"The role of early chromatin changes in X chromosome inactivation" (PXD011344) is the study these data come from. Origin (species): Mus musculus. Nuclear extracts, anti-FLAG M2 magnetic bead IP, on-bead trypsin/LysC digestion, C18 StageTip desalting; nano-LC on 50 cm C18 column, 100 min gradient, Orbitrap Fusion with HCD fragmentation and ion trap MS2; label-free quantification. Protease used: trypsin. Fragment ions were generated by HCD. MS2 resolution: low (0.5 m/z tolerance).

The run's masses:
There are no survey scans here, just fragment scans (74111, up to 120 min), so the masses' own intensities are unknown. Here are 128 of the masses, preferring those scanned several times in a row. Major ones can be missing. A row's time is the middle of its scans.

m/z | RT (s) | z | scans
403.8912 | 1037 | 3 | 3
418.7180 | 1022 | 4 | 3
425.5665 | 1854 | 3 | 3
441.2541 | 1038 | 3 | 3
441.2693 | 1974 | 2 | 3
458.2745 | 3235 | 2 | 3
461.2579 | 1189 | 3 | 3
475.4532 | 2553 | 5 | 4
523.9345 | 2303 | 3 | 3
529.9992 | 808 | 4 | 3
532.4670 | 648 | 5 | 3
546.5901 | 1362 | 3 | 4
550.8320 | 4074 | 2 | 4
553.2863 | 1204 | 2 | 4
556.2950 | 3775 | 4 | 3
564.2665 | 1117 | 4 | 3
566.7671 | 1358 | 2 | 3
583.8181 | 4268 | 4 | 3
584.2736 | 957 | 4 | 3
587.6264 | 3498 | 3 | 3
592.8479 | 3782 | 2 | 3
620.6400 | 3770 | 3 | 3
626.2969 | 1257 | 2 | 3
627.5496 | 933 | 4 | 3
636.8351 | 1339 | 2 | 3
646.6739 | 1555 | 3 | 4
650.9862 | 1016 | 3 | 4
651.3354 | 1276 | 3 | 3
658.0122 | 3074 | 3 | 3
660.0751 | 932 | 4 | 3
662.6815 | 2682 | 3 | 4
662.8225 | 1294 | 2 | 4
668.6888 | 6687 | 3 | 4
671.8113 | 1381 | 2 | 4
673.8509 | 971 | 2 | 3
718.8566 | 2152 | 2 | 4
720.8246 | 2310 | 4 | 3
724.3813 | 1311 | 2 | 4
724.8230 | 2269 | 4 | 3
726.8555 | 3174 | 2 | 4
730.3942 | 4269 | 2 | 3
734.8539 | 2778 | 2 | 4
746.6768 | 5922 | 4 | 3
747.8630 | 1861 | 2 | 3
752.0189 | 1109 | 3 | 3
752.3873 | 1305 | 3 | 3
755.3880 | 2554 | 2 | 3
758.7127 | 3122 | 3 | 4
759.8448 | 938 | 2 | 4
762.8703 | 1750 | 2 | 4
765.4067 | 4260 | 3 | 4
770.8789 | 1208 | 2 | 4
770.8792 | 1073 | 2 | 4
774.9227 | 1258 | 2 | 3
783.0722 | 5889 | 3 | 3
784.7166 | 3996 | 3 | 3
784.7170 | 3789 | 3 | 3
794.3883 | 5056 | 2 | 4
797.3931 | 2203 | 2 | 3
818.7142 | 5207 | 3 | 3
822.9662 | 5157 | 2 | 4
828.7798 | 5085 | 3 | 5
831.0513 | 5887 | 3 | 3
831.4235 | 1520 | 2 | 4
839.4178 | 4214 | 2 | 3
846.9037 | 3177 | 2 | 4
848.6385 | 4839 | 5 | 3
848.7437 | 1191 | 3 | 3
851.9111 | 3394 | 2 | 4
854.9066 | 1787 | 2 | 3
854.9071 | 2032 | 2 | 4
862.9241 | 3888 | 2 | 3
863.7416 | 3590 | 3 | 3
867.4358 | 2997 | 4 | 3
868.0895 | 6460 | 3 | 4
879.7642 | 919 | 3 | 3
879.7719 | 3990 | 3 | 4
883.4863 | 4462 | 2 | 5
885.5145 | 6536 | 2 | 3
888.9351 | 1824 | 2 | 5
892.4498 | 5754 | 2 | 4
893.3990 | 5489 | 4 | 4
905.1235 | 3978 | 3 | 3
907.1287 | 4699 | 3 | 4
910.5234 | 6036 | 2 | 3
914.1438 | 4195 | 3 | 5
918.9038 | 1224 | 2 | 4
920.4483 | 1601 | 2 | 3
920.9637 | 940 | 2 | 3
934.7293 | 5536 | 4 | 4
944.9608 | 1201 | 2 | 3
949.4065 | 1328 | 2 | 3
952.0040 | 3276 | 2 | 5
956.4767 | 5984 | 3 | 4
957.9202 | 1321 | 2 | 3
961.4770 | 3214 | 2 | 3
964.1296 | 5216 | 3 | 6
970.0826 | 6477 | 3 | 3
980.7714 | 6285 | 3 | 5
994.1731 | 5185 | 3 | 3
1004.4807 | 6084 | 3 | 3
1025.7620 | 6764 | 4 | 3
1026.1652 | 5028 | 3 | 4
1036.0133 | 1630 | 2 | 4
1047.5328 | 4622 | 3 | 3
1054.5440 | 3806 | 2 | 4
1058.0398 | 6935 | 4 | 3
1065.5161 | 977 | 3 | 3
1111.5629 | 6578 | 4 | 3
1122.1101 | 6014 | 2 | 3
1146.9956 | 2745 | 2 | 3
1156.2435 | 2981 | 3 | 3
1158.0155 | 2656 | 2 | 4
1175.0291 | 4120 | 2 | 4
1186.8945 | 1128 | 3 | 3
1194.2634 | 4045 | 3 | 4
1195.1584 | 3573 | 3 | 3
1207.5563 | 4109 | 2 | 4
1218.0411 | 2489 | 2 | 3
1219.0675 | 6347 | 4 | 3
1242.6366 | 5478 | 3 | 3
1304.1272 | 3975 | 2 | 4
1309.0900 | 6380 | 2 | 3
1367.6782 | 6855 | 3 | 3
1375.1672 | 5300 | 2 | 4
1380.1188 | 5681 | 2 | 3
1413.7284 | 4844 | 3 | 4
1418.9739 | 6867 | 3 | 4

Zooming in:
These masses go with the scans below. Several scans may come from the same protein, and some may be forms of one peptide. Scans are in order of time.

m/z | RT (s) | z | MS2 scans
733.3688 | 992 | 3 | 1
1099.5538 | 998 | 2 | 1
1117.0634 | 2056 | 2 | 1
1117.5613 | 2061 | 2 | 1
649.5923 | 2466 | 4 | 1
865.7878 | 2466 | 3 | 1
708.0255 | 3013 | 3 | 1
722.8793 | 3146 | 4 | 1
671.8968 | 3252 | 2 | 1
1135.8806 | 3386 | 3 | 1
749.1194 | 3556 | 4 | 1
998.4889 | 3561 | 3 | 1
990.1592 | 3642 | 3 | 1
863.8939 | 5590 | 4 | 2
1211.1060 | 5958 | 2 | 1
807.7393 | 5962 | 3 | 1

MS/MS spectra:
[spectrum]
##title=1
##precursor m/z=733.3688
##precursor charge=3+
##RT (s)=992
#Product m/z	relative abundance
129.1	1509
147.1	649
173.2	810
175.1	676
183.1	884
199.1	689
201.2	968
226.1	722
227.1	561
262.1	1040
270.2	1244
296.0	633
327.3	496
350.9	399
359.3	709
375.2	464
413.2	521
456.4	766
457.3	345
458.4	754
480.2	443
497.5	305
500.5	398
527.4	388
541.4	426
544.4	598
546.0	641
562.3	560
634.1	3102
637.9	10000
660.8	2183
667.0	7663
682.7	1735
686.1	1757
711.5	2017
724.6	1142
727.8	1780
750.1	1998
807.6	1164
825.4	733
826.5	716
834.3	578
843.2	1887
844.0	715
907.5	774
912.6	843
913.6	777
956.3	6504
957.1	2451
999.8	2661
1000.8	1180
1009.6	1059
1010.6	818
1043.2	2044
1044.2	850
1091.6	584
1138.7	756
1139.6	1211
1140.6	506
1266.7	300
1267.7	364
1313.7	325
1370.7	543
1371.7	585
Best match: LSSPEADKGPEEEENKVLAR, 99%
From: Homeobox protein NANOG (Nanog, Q80Z64)
Ion assignments: 175.1 y1 | 359.3 y3 | 458.4 y4 | 544.4 y9++ | 1313.7 y11 | 1370.7 y12 | 686.1 y12++ | 500.5 y13+++ | 807.6 y14++ | 843.2 y15++ | 907.5 y16++ | 956.3 y17++ | 637.9 y17+++ | 999.8 y18++ | 667.0 y18+++ | 1043.2 y19++ | 201.2 b2 | 183.1 b2-H2O | 270.2 b3-H2O | 173.2 a2 | 750.1 y13++ or b14++ | 1371.7 y12 M+1

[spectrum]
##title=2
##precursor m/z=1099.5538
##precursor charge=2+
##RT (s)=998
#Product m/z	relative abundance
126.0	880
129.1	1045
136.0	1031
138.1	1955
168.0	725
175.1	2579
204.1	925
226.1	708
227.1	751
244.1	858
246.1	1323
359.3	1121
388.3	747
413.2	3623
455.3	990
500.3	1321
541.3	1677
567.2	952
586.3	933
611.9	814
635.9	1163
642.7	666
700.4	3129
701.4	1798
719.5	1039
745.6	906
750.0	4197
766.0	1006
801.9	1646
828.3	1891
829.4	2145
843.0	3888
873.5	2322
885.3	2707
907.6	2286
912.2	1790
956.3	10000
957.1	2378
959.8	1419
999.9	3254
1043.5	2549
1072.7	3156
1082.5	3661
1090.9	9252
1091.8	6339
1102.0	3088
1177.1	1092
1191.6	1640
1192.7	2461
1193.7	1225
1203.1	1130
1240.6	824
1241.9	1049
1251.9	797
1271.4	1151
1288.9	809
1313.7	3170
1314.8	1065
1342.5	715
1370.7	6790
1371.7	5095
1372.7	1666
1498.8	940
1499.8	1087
Same neutral mass as scan 1, at another charge and at about the same time. The peaks in common include that scan's y1, y3, y11, y12, y15++, y16++, y17++ and y18++.
Best match: LSSPEADKGPEEEENKVLAR, 99%
From: Homeobox protein NANOG (Nanog, Q80Z64)
Ion assignments: 175.1 y1 | 246.1 y2 | 359.3 y3 | 586.3 y5 | 700.4 y6 | 829.4 y7 | 1313.7 y11 | 1370.7 y12 | 1498.8 y13 | 843.0 y15++ | 907.6 y16++ | 956.3 y17++ | 999.9 y18++ | 828.3 b8 | 885.3 b9 | 1240.6 b12 | 567.2 b6-H2O | 750.0 y13++ or b14++ | 1090.9 prec-H2O++ | 701.4 y6 M+1 | 1314.8 y11 M+1 | 1371.7 y12 M+1 | 1499.8 y13 M+1

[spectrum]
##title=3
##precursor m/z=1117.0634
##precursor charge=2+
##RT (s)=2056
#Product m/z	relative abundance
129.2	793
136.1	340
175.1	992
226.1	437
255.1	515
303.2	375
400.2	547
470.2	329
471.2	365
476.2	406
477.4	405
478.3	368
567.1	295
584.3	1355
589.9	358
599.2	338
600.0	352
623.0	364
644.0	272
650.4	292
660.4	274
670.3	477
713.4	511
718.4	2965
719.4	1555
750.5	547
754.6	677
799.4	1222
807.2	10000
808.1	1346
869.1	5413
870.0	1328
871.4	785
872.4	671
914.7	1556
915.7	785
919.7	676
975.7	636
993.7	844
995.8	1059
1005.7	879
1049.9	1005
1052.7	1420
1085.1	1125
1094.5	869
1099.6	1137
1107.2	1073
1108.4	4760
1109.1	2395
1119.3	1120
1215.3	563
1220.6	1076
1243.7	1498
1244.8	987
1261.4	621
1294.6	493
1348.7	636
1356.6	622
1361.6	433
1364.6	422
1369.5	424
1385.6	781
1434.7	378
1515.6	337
Best match: RSVGVGNEPVGELPEESPQPR, 99%
From: KN motif and ankyrin repeat domains 1 (Kank1, E9Q238)
Ion assignments: 175.1 y1 | 584.3 y5 | 713.4 y6 | 1434.7 y13 | 670.3 b7 | 799.4 b8 | 1294.6 b13 | 869.1 b17++ | 255.1 y2-NH3 | 1220.6 y11-H2O | 226.1 b2-H2O | 129.2 a1 | 995.8 y19++ or b10 | 1052.7 y9 or b11 | 1108.4 prec-H2O++

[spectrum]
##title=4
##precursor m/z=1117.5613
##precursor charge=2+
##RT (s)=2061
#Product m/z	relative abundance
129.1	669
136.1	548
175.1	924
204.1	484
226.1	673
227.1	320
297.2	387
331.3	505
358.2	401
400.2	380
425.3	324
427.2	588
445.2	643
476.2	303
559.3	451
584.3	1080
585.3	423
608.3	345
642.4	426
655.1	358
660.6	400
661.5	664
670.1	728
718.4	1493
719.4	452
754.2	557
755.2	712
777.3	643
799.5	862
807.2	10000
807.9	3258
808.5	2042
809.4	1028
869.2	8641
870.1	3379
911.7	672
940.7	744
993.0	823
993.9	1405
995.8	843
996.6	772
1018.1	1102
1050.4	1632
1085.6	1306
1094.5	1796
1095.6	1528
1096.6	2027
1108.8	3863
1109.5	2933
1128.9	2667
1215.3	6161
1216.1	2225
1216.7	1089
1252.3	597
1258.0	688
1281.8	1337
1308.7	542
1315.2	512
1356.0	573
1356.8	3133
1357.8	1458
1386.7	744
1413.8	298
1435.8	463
Best match: RSVGVGNEPVGELPEESPQ(deam)PR, 25%
From: KN motif and ankyrin repeat domains 1 (Kank1, E9Q238), if the peptide is right
Ion assignments: 175.1 y1 | 940.7 y8 | 1435.8 y13 | 718.4 y13++ | 400.2 b4 | 799.5 b8 | 869.2 b17++ | 226.1 b2-H2O | 129.1 a1 | 642.4 a7 | 995.8 b10 or y19++ | 1108.8 prec-H2O++

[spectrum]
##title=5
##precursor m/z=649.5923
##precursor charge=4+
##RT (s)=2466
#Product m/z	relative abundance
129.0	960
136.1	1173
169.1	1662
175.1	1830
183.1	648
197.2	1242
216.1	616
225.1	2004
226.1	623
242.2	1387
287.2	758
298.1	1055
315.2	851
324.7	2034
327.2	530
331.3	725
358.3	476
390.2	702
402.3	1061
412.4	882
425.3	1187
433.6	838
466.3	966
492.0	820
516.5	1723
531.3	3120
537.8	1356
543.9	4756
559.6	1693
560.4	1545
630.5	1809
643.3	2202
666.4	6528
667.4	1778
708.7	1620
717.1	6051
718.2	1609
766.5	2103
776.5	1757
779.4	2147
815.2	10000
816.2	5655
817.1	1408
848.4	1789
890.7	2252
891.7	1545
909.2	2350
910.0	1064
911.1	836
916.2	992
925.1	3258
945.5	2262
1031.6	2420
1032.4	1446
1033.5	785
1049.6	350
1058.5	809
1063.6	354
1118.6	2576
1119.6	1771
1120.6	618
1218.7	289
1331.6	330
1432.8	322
Best match: HSPLSSGISTPVTNVSPMHLQHIR, 99%
From: KN motif and ankyrin repeat domains 1 (Kank1, E9Q238)
Ion assignments: 175.1 y1 | 425.3 y3 | 666.4 y5 | 402.3 y6++ | 1031.6 y8 | 516.5 y8++ | 1118.6 y9 | 1331.6 y11 | 1432.8 y12 | 717.1 y12++ | 766.5 y13++ | 815.2 y14++ | 543.9 y14+++ | 909.2 y16++ | 225.1 b2 | 779.4 b8 | 390.2 b8++ | 848.4 b9-H2O | 197.2 a2 | 667.4 y5 M+1 | 1032.4 y8 M+1 | 1119.6 y9 M+1

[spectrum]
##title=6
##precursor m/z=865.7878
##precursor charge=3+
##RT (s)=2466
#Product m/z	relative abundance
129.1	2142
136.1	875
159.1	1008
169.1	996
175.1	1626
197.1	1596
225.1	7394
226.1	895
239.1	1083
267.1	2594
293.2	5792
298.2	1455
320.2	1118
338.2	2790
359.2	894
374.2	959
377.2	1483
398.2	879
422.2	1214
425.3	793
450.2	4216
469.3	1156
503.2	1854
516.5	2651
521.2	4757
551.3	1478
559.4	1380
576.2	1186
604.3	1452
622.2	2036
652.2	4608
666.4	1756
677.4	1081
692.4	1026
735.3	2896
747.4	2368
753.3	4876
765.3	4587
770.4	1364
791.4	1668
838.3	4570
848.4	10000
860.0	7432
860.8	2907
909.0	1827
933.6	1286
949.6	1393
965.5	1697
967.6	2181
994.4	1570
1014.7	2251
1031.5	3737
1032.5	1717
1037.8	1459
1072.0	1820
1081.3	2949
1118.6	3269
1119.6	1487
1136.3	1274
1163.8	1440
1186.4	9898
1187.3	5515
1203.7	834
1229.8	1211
The same neutral mass as scan 5, at another charge and at about the same time. Shared peaks include scan 5's b2, y1, y3, y8, y8++, y9 and y16++.
Best match: HSPLSSGISTPVTNVSPMHLQHIR, 98%
From: KN motif and ankyrin repeat domains 1 (Kank1, E9Q238)
Ion assignments: 175.1 y1 | 425.3 y3 | 1031.5 y8 | 516.5 y8++ | 1118.6 y9 | 909.0 y16++ | 994.4 y18++ | 1037.8 y19++ | 1081.3 y20++ | 1186.4 y22++ | 791.4 y22+++ | 1229.8 y23++ | 225.1 b2 | 967.6 b10 | 1163.8 b12 | 848.4 b9-H2O | 197.1 a2 | 666.4 y5 or b7 | 965.5 b19++ or y17++ | 860.0 prec-H2O+++ | 1032.5 y8 M+1 | 1119.6 y9 M+1

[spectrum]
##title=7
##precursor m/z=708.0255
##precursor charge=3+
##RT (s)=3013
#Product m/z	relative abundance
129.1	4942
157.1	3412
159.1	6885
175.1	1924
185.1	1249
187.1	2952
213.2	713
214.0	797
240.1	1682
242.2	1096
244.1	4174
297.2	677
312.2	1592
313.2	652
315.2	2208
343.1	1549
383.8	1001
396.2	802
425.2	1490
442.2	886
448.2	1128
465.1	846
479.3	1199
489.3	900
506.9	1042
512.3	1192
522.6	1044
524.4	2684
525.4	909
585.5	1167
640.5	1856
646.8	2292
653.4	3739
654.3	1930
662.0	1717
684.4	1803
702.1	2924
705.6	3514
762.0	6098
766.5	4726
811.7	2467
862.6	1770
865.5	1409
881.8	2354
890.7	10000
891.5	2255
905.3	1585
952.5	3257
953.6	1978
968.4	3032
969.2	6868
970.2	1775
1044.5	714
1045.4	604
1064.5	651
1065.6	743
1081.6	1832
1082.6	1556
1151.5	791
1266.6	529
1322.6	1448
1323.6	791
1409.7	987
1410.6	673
Best match: SVGVGTVLSGNSEFDRPCAVK, 99%
From: KN motif and ankyrin repeat domains 1 (Kank1, E9Q238)
Ion assignments: 1064.5 y9 | 1151.5 y10 | 1322.6 y12 | 662.0 y12++ | 1409.7 y13 | 705.6 y13++ | 762.0 y14++ | 811.7 y15++ | 890.7 y17++ | 968.4 y19++ | 187.1 b2 | 244.1 b3 | 343.1 b4 | 129.1 y1-H2O | 585.5 b13-H2O++ | 159.1 a2 | 315.2 a4 | 702.1 prec-H2O+++ | 1323.6 y12 M+1 | 1410.6 y13 M+1

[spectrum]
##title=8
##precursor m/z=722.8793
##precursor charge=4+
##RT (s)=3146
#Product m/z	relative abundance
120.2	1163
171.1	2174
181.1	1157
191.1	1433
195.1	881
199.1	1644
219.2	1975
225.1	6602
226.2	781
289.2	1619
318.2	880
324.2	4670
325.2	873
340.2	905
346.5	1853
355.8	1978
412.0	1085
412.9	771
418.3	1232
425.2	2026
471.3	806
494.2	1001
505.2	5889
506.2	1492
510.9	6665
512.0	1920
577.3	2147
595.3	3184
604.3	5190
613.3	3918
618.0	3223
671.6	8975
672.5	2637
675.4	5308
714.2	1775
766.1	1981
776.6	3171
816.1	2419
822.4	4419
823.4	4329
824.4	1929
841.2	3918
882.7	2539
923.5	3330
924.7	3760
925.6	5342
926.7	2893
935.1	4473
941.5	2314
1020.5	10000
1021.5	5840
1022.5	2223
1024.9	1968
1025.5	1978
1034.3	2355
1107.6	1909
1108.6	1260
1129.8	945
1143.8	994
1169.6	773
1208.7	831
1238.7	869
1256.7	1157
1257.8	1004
Best match: SHVTSTPIPRPPAPLETSPTFAVSENR, 99%
From: KN motif and ankyrin repeat domains 1 (Kank1, E9Q238)
Ion assignments: 289.2 y2 | 418.3 y3 | 505.2 y4 | 604.3 y5 | 675.4 y6 | 822.4 y7 | 923.5 y8 | 1020.5 y9 | 510.9 y9++ | 1208.7 y11 | 225.1 b2 | 324.2 b3 | 425.2 b4 | 613.3 b6 | 355.8 b7++ | 671.6 b13++ | 776.6 b15++ | 841.2 b16++ | 935.1 b18++ | 1034.3 b20++ | 1129.8 y21-H2O++ | 494.2 b5-H2O | 882.7 b17-H2O++ | 412.0 y7++ or b8++ | 1107.6 y10 or b21++ | 120.2 immonium F | 506.2 y4 M+1 | 1021.5 y9 M+1

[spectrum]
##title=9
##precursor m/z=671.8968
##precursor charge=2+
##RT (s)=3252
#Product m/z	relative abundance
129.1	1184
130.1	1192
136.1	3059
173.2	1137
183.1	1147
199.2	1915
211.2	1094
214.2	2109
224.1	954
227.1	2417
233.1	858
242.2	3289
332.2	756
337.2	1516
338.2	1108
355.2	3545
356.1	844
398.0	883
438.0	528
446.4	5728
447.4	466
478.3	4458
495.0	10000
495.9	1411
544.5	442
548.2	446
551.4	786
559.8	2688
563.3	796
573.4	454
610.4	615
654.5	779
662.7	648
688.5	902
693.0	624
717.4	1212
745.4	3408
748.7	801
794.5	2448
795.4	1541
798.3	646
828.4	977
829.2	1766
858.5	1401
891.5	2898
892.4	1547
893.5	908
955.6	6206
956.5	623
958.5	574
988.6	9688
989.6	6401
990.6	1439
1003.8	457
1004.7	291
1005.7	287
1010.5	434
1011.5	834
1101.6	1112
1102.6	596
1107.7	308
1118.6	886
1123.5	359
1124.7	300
Best match: QLLPPPSPQLPR, 99%
From: KN motif and ankyrin repeat domains 1 (Kank1, E9Q238)
Ion assignments: 610.4 y5 | 794.5 y7 | 398.0 y7++ | 891.5 y8 | 446.4 y8++ | 988.6 y9 | 495.0 y9++ | 1101.6 y10 | 551.4 y10++ | 242.2 b2 | 355.2 b3 | 958.5 b9 | 224.1 b2-H2O | 337.2 b3-H2O | 214.2 a2 | 356.1 b3 M+1 | 795.4 y7 M+1 | 892.4 y8 M+1 | 989.6 y9 M+1 | 1102.6 y10 M+1

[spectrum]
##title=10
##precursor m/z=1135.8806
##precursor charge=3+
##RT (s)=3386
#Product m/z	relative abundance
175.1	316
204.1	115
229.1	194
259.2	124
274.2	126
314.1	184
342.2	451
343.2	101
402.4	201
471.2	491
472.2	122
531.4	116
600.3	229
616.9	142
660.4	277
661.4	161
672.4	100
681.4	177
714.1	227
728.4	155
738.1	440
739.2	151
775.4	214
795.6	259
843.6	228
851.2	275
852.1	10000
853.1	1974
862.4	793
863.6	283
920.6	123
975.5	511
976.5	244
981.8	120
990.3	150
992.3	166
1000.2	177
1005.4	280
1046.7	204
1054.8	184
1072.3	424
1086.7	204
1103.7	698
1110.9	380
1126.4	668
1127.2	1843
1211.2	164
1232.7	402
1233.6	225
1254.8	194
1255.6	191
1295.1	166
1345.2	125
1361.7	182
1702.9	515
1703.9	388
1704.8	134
Best match: QQDITEGKLFYRHSGPHSPGPVMDQFMFR, 60%
From: FRAS1-related extracellular matrix protein 2 (Frem2, Q6NVD0), if the peptide is right
Ion assignments: 175.1 y1 | 600.3 y4 | 1702.9 y15 | 852.1 y15++

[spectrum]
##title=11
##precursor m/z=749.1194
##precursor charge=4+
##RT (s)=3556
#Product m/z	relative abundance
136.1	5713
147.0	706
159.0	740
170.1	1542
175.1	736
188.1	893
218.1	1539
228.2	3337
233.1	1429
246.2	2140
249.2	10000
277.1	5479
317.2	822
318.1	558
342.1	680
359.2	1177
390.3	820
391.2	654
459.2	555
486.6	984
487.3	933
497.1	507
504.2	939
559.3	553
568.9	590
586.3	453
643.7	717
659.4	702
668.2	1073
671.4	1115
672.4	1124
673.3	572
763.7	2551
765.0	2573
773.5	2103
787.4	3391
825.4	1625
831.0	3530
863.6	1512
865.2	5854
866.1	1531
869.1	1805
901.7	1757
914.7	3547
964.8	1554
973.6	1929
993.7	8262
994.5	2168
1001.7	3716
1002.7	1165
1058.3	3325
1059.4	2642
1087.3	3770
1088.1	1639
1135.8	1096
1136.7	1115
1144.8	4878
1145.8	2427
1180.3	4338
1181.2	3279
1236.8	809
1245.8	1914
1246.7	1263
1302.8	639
Best match: YIINMADGNGNTALHYSVSHSNFQIVK, 99%
From: KN motif and ankyrin repeat domains 1 (Kank1, E9Q238)
Ion assignments: 147.0 y1 | 246.2 y2 | 359.2 y3 | 487.3 y4 | 773.5 y13++ | 865.2 y15++ | 1001.7 y18++ | 1058.3 y19++ | 1087.3 y20++ | 1144.8 y21++ | 763.7 y21+++ | 1180.3 y22++ | 831.0 y23+++ | 1302.8 y24++ | 277.1 b2 | 390.3 b3 | 504.2 b4 | 228.2 y2-H2O | 342.1 y3-NH3 | 659.4 b13-H2O++ | 249.2 a2 | 668.2 b13++ or y18+++ | 787.4 y22+++ or b22+++ | 1245.8 y23++ or y11 | 136.1 immonium Y

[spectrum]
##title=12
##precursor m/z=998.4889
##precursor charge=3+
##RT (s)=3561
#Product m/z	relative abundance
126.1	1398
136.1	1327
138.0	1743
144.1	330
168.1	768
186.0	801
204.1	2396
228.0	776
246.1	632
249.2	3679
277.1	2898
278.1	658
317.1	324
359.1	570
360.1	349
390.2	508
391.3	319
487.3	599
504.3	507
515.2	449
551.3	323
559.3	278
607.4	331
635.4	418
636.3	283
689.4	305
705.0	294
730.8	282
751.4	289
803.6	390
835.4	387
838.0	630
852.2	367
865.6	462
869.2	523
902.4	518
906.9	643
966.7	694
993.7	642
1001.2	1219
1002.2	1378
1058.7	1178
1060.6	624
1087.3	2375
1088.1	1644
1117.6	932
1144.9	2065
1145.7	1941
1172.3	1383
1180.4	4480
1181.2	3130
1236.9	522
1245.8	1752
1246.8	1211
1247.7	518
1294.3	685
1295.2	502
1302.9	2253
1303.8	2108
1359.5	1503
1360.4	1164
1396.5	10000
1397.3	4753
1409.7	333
Same neutral mass as scan 11, in a different charge state and at about the same time. Recurring here: scan 11's y2, y3, y15++, y19++, y20++, y21++, y22++ and y24++.
Best match: YIINMADGNGNTALHYSVSHSNFQIVK, 99%
From: KN motif and ankyrin repeat domains 1 (Kank1, E9Q238)
Ion assignments: 246.1 y2 | 359.1 y3 | 835.4 y7 | 705.0 y12++ | 865.6 y15++ | 1001.2 y18++ | 1058.7 y19++ | 1087.3 y20++ | 1144.9 y21++ | 1180.4 y22++ | 1302.9 y24++ | 1359.5 y25++ | 277.1 b2 | 390.2 b3 | 504.3 b4 | 635.4 b5 | 689.4 b6-NH3 | 249.2 a2 | 1245.8 y11 or y23++ | 136.1 immonium Y

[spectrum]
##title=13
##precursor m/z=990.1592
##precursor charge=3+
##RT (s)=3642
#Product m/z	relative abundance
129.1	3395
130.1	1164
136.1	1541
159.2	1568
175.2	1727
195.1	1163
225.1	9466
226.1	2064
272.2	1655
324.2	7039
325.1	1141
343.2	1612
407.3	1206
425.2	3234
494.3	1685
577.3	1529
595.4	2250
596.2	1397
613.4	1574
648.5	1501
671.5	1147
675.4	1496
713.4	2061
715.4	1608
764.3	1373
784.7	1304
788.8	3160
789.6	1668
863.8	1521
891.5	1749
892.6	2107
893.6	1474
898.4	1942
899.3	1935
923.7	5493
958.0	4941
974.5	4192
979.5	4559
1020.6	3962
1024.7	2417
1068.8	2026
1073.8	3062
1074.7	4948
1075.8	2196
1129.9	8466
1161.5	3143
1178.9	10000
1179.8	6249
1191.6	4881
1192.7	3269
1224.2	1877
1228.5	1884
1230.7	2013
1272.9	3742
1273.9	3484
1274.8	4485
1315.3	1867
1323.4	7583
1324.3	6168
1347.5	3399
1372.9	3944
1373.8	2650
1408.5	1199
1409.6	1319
Relative to scan 8, this peptide measures about 79.97 Da heavier. Recurring here: scan 8's b2, b3, b4, b6, b13++, y6, y8 and y9.
Best match: SHVTSTPIPRPPAPLETS(ph)PTFAVSENR, 95%
From: KN motif and ankyrin repeat domains 1 (Kank1, E9Q238)
Ion assignments: 175.2 y1 | 675.4 y6 | 923.7 y8 | 1020.6 y9 | 898.4 y16++ | 1073.8 y19++ | 1178.9 y21++ | 1272.9 y23++ | 1323.4 y24++ | 1372.9 y25++ | 225.1 b2 | 324.2 b3 | 425.2 b4 | 613.4 b6 | 671.5 b13++ | 891.5 b17++ | 272.2 y2-NH3 | 1024.7 y19-H3PO4++ | 407.3 b4-H2O | 494.3 b5-H2O | 1129.9 y20++ or y21-H3PO4++ | 958.0 prec-H3PO4+++

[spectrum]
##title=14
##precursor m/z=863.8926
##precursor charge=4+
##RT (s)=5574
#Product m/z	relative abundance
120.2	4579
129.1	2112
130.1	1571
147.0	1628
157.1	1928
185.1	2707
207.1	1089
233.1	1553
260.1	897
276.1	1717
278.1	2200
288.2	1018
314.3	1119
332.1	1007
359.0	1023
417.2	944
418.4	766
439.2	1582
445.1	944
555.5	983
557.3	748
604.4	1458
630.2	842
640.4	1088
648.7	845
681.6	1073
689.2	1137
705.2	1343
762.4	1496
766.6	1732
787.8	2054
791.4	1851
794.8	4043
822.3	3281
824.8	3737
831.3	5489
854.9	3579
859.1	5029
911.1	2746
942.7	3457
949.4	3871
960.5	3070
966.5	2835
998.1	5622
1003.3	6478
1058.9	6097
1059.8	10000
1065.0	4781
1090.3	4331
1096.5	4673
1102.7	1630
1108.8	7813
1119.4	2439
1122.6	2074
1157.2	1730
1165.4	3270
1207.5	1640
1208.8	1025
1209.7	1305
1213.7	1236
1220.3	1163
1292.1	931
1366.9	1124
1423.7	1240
Best match: SVETCDRS(ph)VGVEVSVCETGSNTEASGSDLTLLK, 15% / SVETCDRSVGVEVSVCETGSNTEASGSDLT(ph)LLK, 10% / S(ph)VETCDRSVGVEVSVCETGSNTEASGSDLTLLK, 10% / SVETCDRSVGVEVSVCETGSNTEASGS(ph)DLTLLK, 5%
From: KN motif and ankyrin repeat domains 1 (Kank1, E9Q238), if the peptide is right
Ion assignments for the first candidate: 147.0 y1 | 260.1 y2 | 1122.6 y32+++ | 417.2 b4 | 791.4 b7 | 1213.7 b11 | 129.1 y1-H2O | 1423.7 b13-H2O | 960.5 b19-H3PO4++ | 288.2 a3

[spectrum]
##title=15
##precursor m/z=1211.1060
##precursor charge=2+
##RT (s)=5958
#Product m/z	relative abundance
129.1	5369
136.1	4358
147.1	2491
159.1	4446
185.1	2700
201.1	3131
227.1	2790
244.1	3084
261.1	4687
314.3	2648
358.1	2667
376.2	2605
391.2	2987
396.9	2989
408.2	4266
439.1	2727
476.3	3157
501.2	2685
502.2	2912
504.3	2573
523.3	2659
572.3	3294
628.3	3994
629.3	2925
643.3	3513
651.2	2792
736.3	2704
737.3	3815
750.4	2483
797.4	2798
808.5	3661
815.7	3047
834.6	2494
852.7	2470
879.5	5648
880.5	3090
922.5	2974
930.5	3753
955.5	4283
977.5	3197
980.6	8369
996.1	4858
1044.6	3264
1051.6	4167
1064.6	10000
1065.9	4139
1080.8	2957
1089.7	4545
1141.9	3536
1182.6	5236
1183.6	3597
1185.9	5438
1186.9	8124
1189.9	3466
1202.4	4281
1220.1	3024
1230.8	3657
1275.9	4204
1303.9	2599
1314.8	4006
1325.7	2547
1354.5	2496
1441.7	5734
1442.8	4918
Best match: KDPYFVETPYGFQLDLDFVK, 90%
From: KN motif and ankyrin repeat domains 1 (Kank1, E9Q238)
Ion assignments: 147.1 y1 | 736.3 y6 | 977.5 y8 | 1441.7 y12 | 1089.7 y18++ | 244.1 b2 | 504.3 b4 | 651.2 b5 | 750.4 b6 | 879.5 b7 | 980.6 b8 | 129.1 y1-H2O | 376.2 y3-NH3 | 1080.8 y18-H2O++ | 227.1 b2-NH3 | 1202.4 prec-H2O++ | 136.1 immonium Y | 880.5 b7 M+1 | 1442.8 y12 M+1

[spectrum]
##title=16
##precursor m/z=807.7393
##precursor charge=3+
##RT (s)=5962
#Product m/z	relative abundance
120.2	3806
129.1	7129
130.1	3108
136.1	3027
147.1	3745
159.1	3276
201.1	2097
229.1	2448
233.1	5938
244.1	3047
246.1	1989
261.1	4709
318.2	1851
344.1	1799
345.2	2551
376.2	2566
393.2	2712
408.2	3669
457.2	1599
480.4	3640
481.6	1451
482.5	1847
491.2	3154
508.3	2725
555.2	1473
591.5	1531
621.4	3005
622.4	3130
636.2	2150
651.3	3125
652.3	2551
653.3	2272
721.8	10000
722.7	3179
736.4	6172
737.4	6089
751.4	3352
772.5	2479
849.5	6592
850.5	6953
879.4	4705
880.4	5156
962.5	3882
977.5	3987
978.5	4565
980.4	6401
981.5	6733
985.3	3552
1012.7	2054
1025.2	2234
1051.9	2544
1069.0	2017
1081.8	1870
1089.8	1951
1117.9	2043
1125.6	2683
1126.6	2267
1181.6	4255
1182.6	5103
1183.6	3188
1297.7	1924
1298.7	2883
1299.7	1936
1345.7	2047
The same neutral mass as scan 15, in a different charge state and at about the same time. Recurring here: that scan's b2, b5, b7, b8, y1, y6, y8 and y18++.
Best match: KDPYFVETPYGFQLDLDFVK, 99%
From: KN motif and ankyrin repeat domains 1 (Kank1, E9Q238)
Ion assignments: 147.1 y1 | 246.1 y2 | 393.2 y3 | 508.3 y4 | 621.4 y5 | 736.4 y6 | 849.5 y7 | 977.5 y8 | 1181.6 y10 | 591.5 y10++ | 721.8 y12++ | 1089.8 y18++ | 244.1 b2 | 651.3 b5 | 879.4 b7 | 980.4 b8 | 1297.7 b11 | 129.1 y1-H2O | 229.1 y2-NH3 | 962.5 b8-H2O | 376.2 y3-NH3 or b6++ | 491.2 b8++ or y4-NH3 | 120.2 immonium F | 136.1 immonium Y

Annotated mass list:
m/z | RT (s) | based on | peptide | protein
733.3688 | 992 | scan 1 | LSSPEADKGPEEEENKVLAR | Nanog
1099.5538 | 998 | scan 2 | LSSPEADKGPEEEENKVLAR | Nanog
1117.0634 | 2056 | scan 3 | RSVGVGNEPVGELPEESPQPR | Kank1
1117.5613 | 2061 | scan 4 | RSVGVGNEPVGELPEESPQ(deam)PR (only a guess) | Kank1, if the peptide is right
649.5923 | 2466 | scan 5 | HSPLSSGISTPVTNVSPMHLQHIR | Kank1
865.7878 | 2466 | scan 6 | HSPLSSGISTPVTNVSPMHLQHIR | Kank1
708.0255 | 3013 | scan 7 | SVGVGTVLSGNSEFDRPCAVK | Kank1
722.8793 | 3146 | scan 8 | SHVTSTPIPRPPAPLETSPTFAVSENR | Kank1
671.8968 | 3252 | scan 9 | QLLPPPSPQLPR | Kank1
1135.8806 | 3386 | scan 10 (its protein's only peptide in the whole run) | QQDITEGKLFYRHSGPHSPGPVMDQFMFR (uncertain) | Frem2, if the peptide is right (rests on one peptide)
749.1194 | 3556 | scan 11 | YIINMADGNGNTALHYSVSHSNFQIVK | Kank1
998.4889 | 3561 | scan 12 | YIINMADGNGNTALHYSVSHSNFQIVK | Kank1
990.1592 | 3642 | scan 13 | SHVTSTPIPRPPAPLETS(ph)PTFAVSENR | Kank1
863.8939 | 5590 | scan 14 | SVETCDRS(ph)VGVEVSVCETGSNTEASGSDLTLLK (only a guess) | Kank1, if the peptide is right
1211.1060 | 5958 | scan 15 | KDPYFVETPYGFQLDLDFVK | Kank1
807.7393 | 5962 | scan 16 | KDPYFVETPYGFQLDLDFVK | Kank1

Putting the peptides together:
- Scans 3, 5, 6, 7, 8, 9, 11, 12, 13, 15 and 16: 7 peptides of KN motif and ankyrin repeat domains 1 (Kank1, E9Q238). These scans cover residues 28-47, 111-149, 241-264, 740-760, 800-820 and 1161-1187 of its 1360 residues. Scans 4 and 14 may belong here too.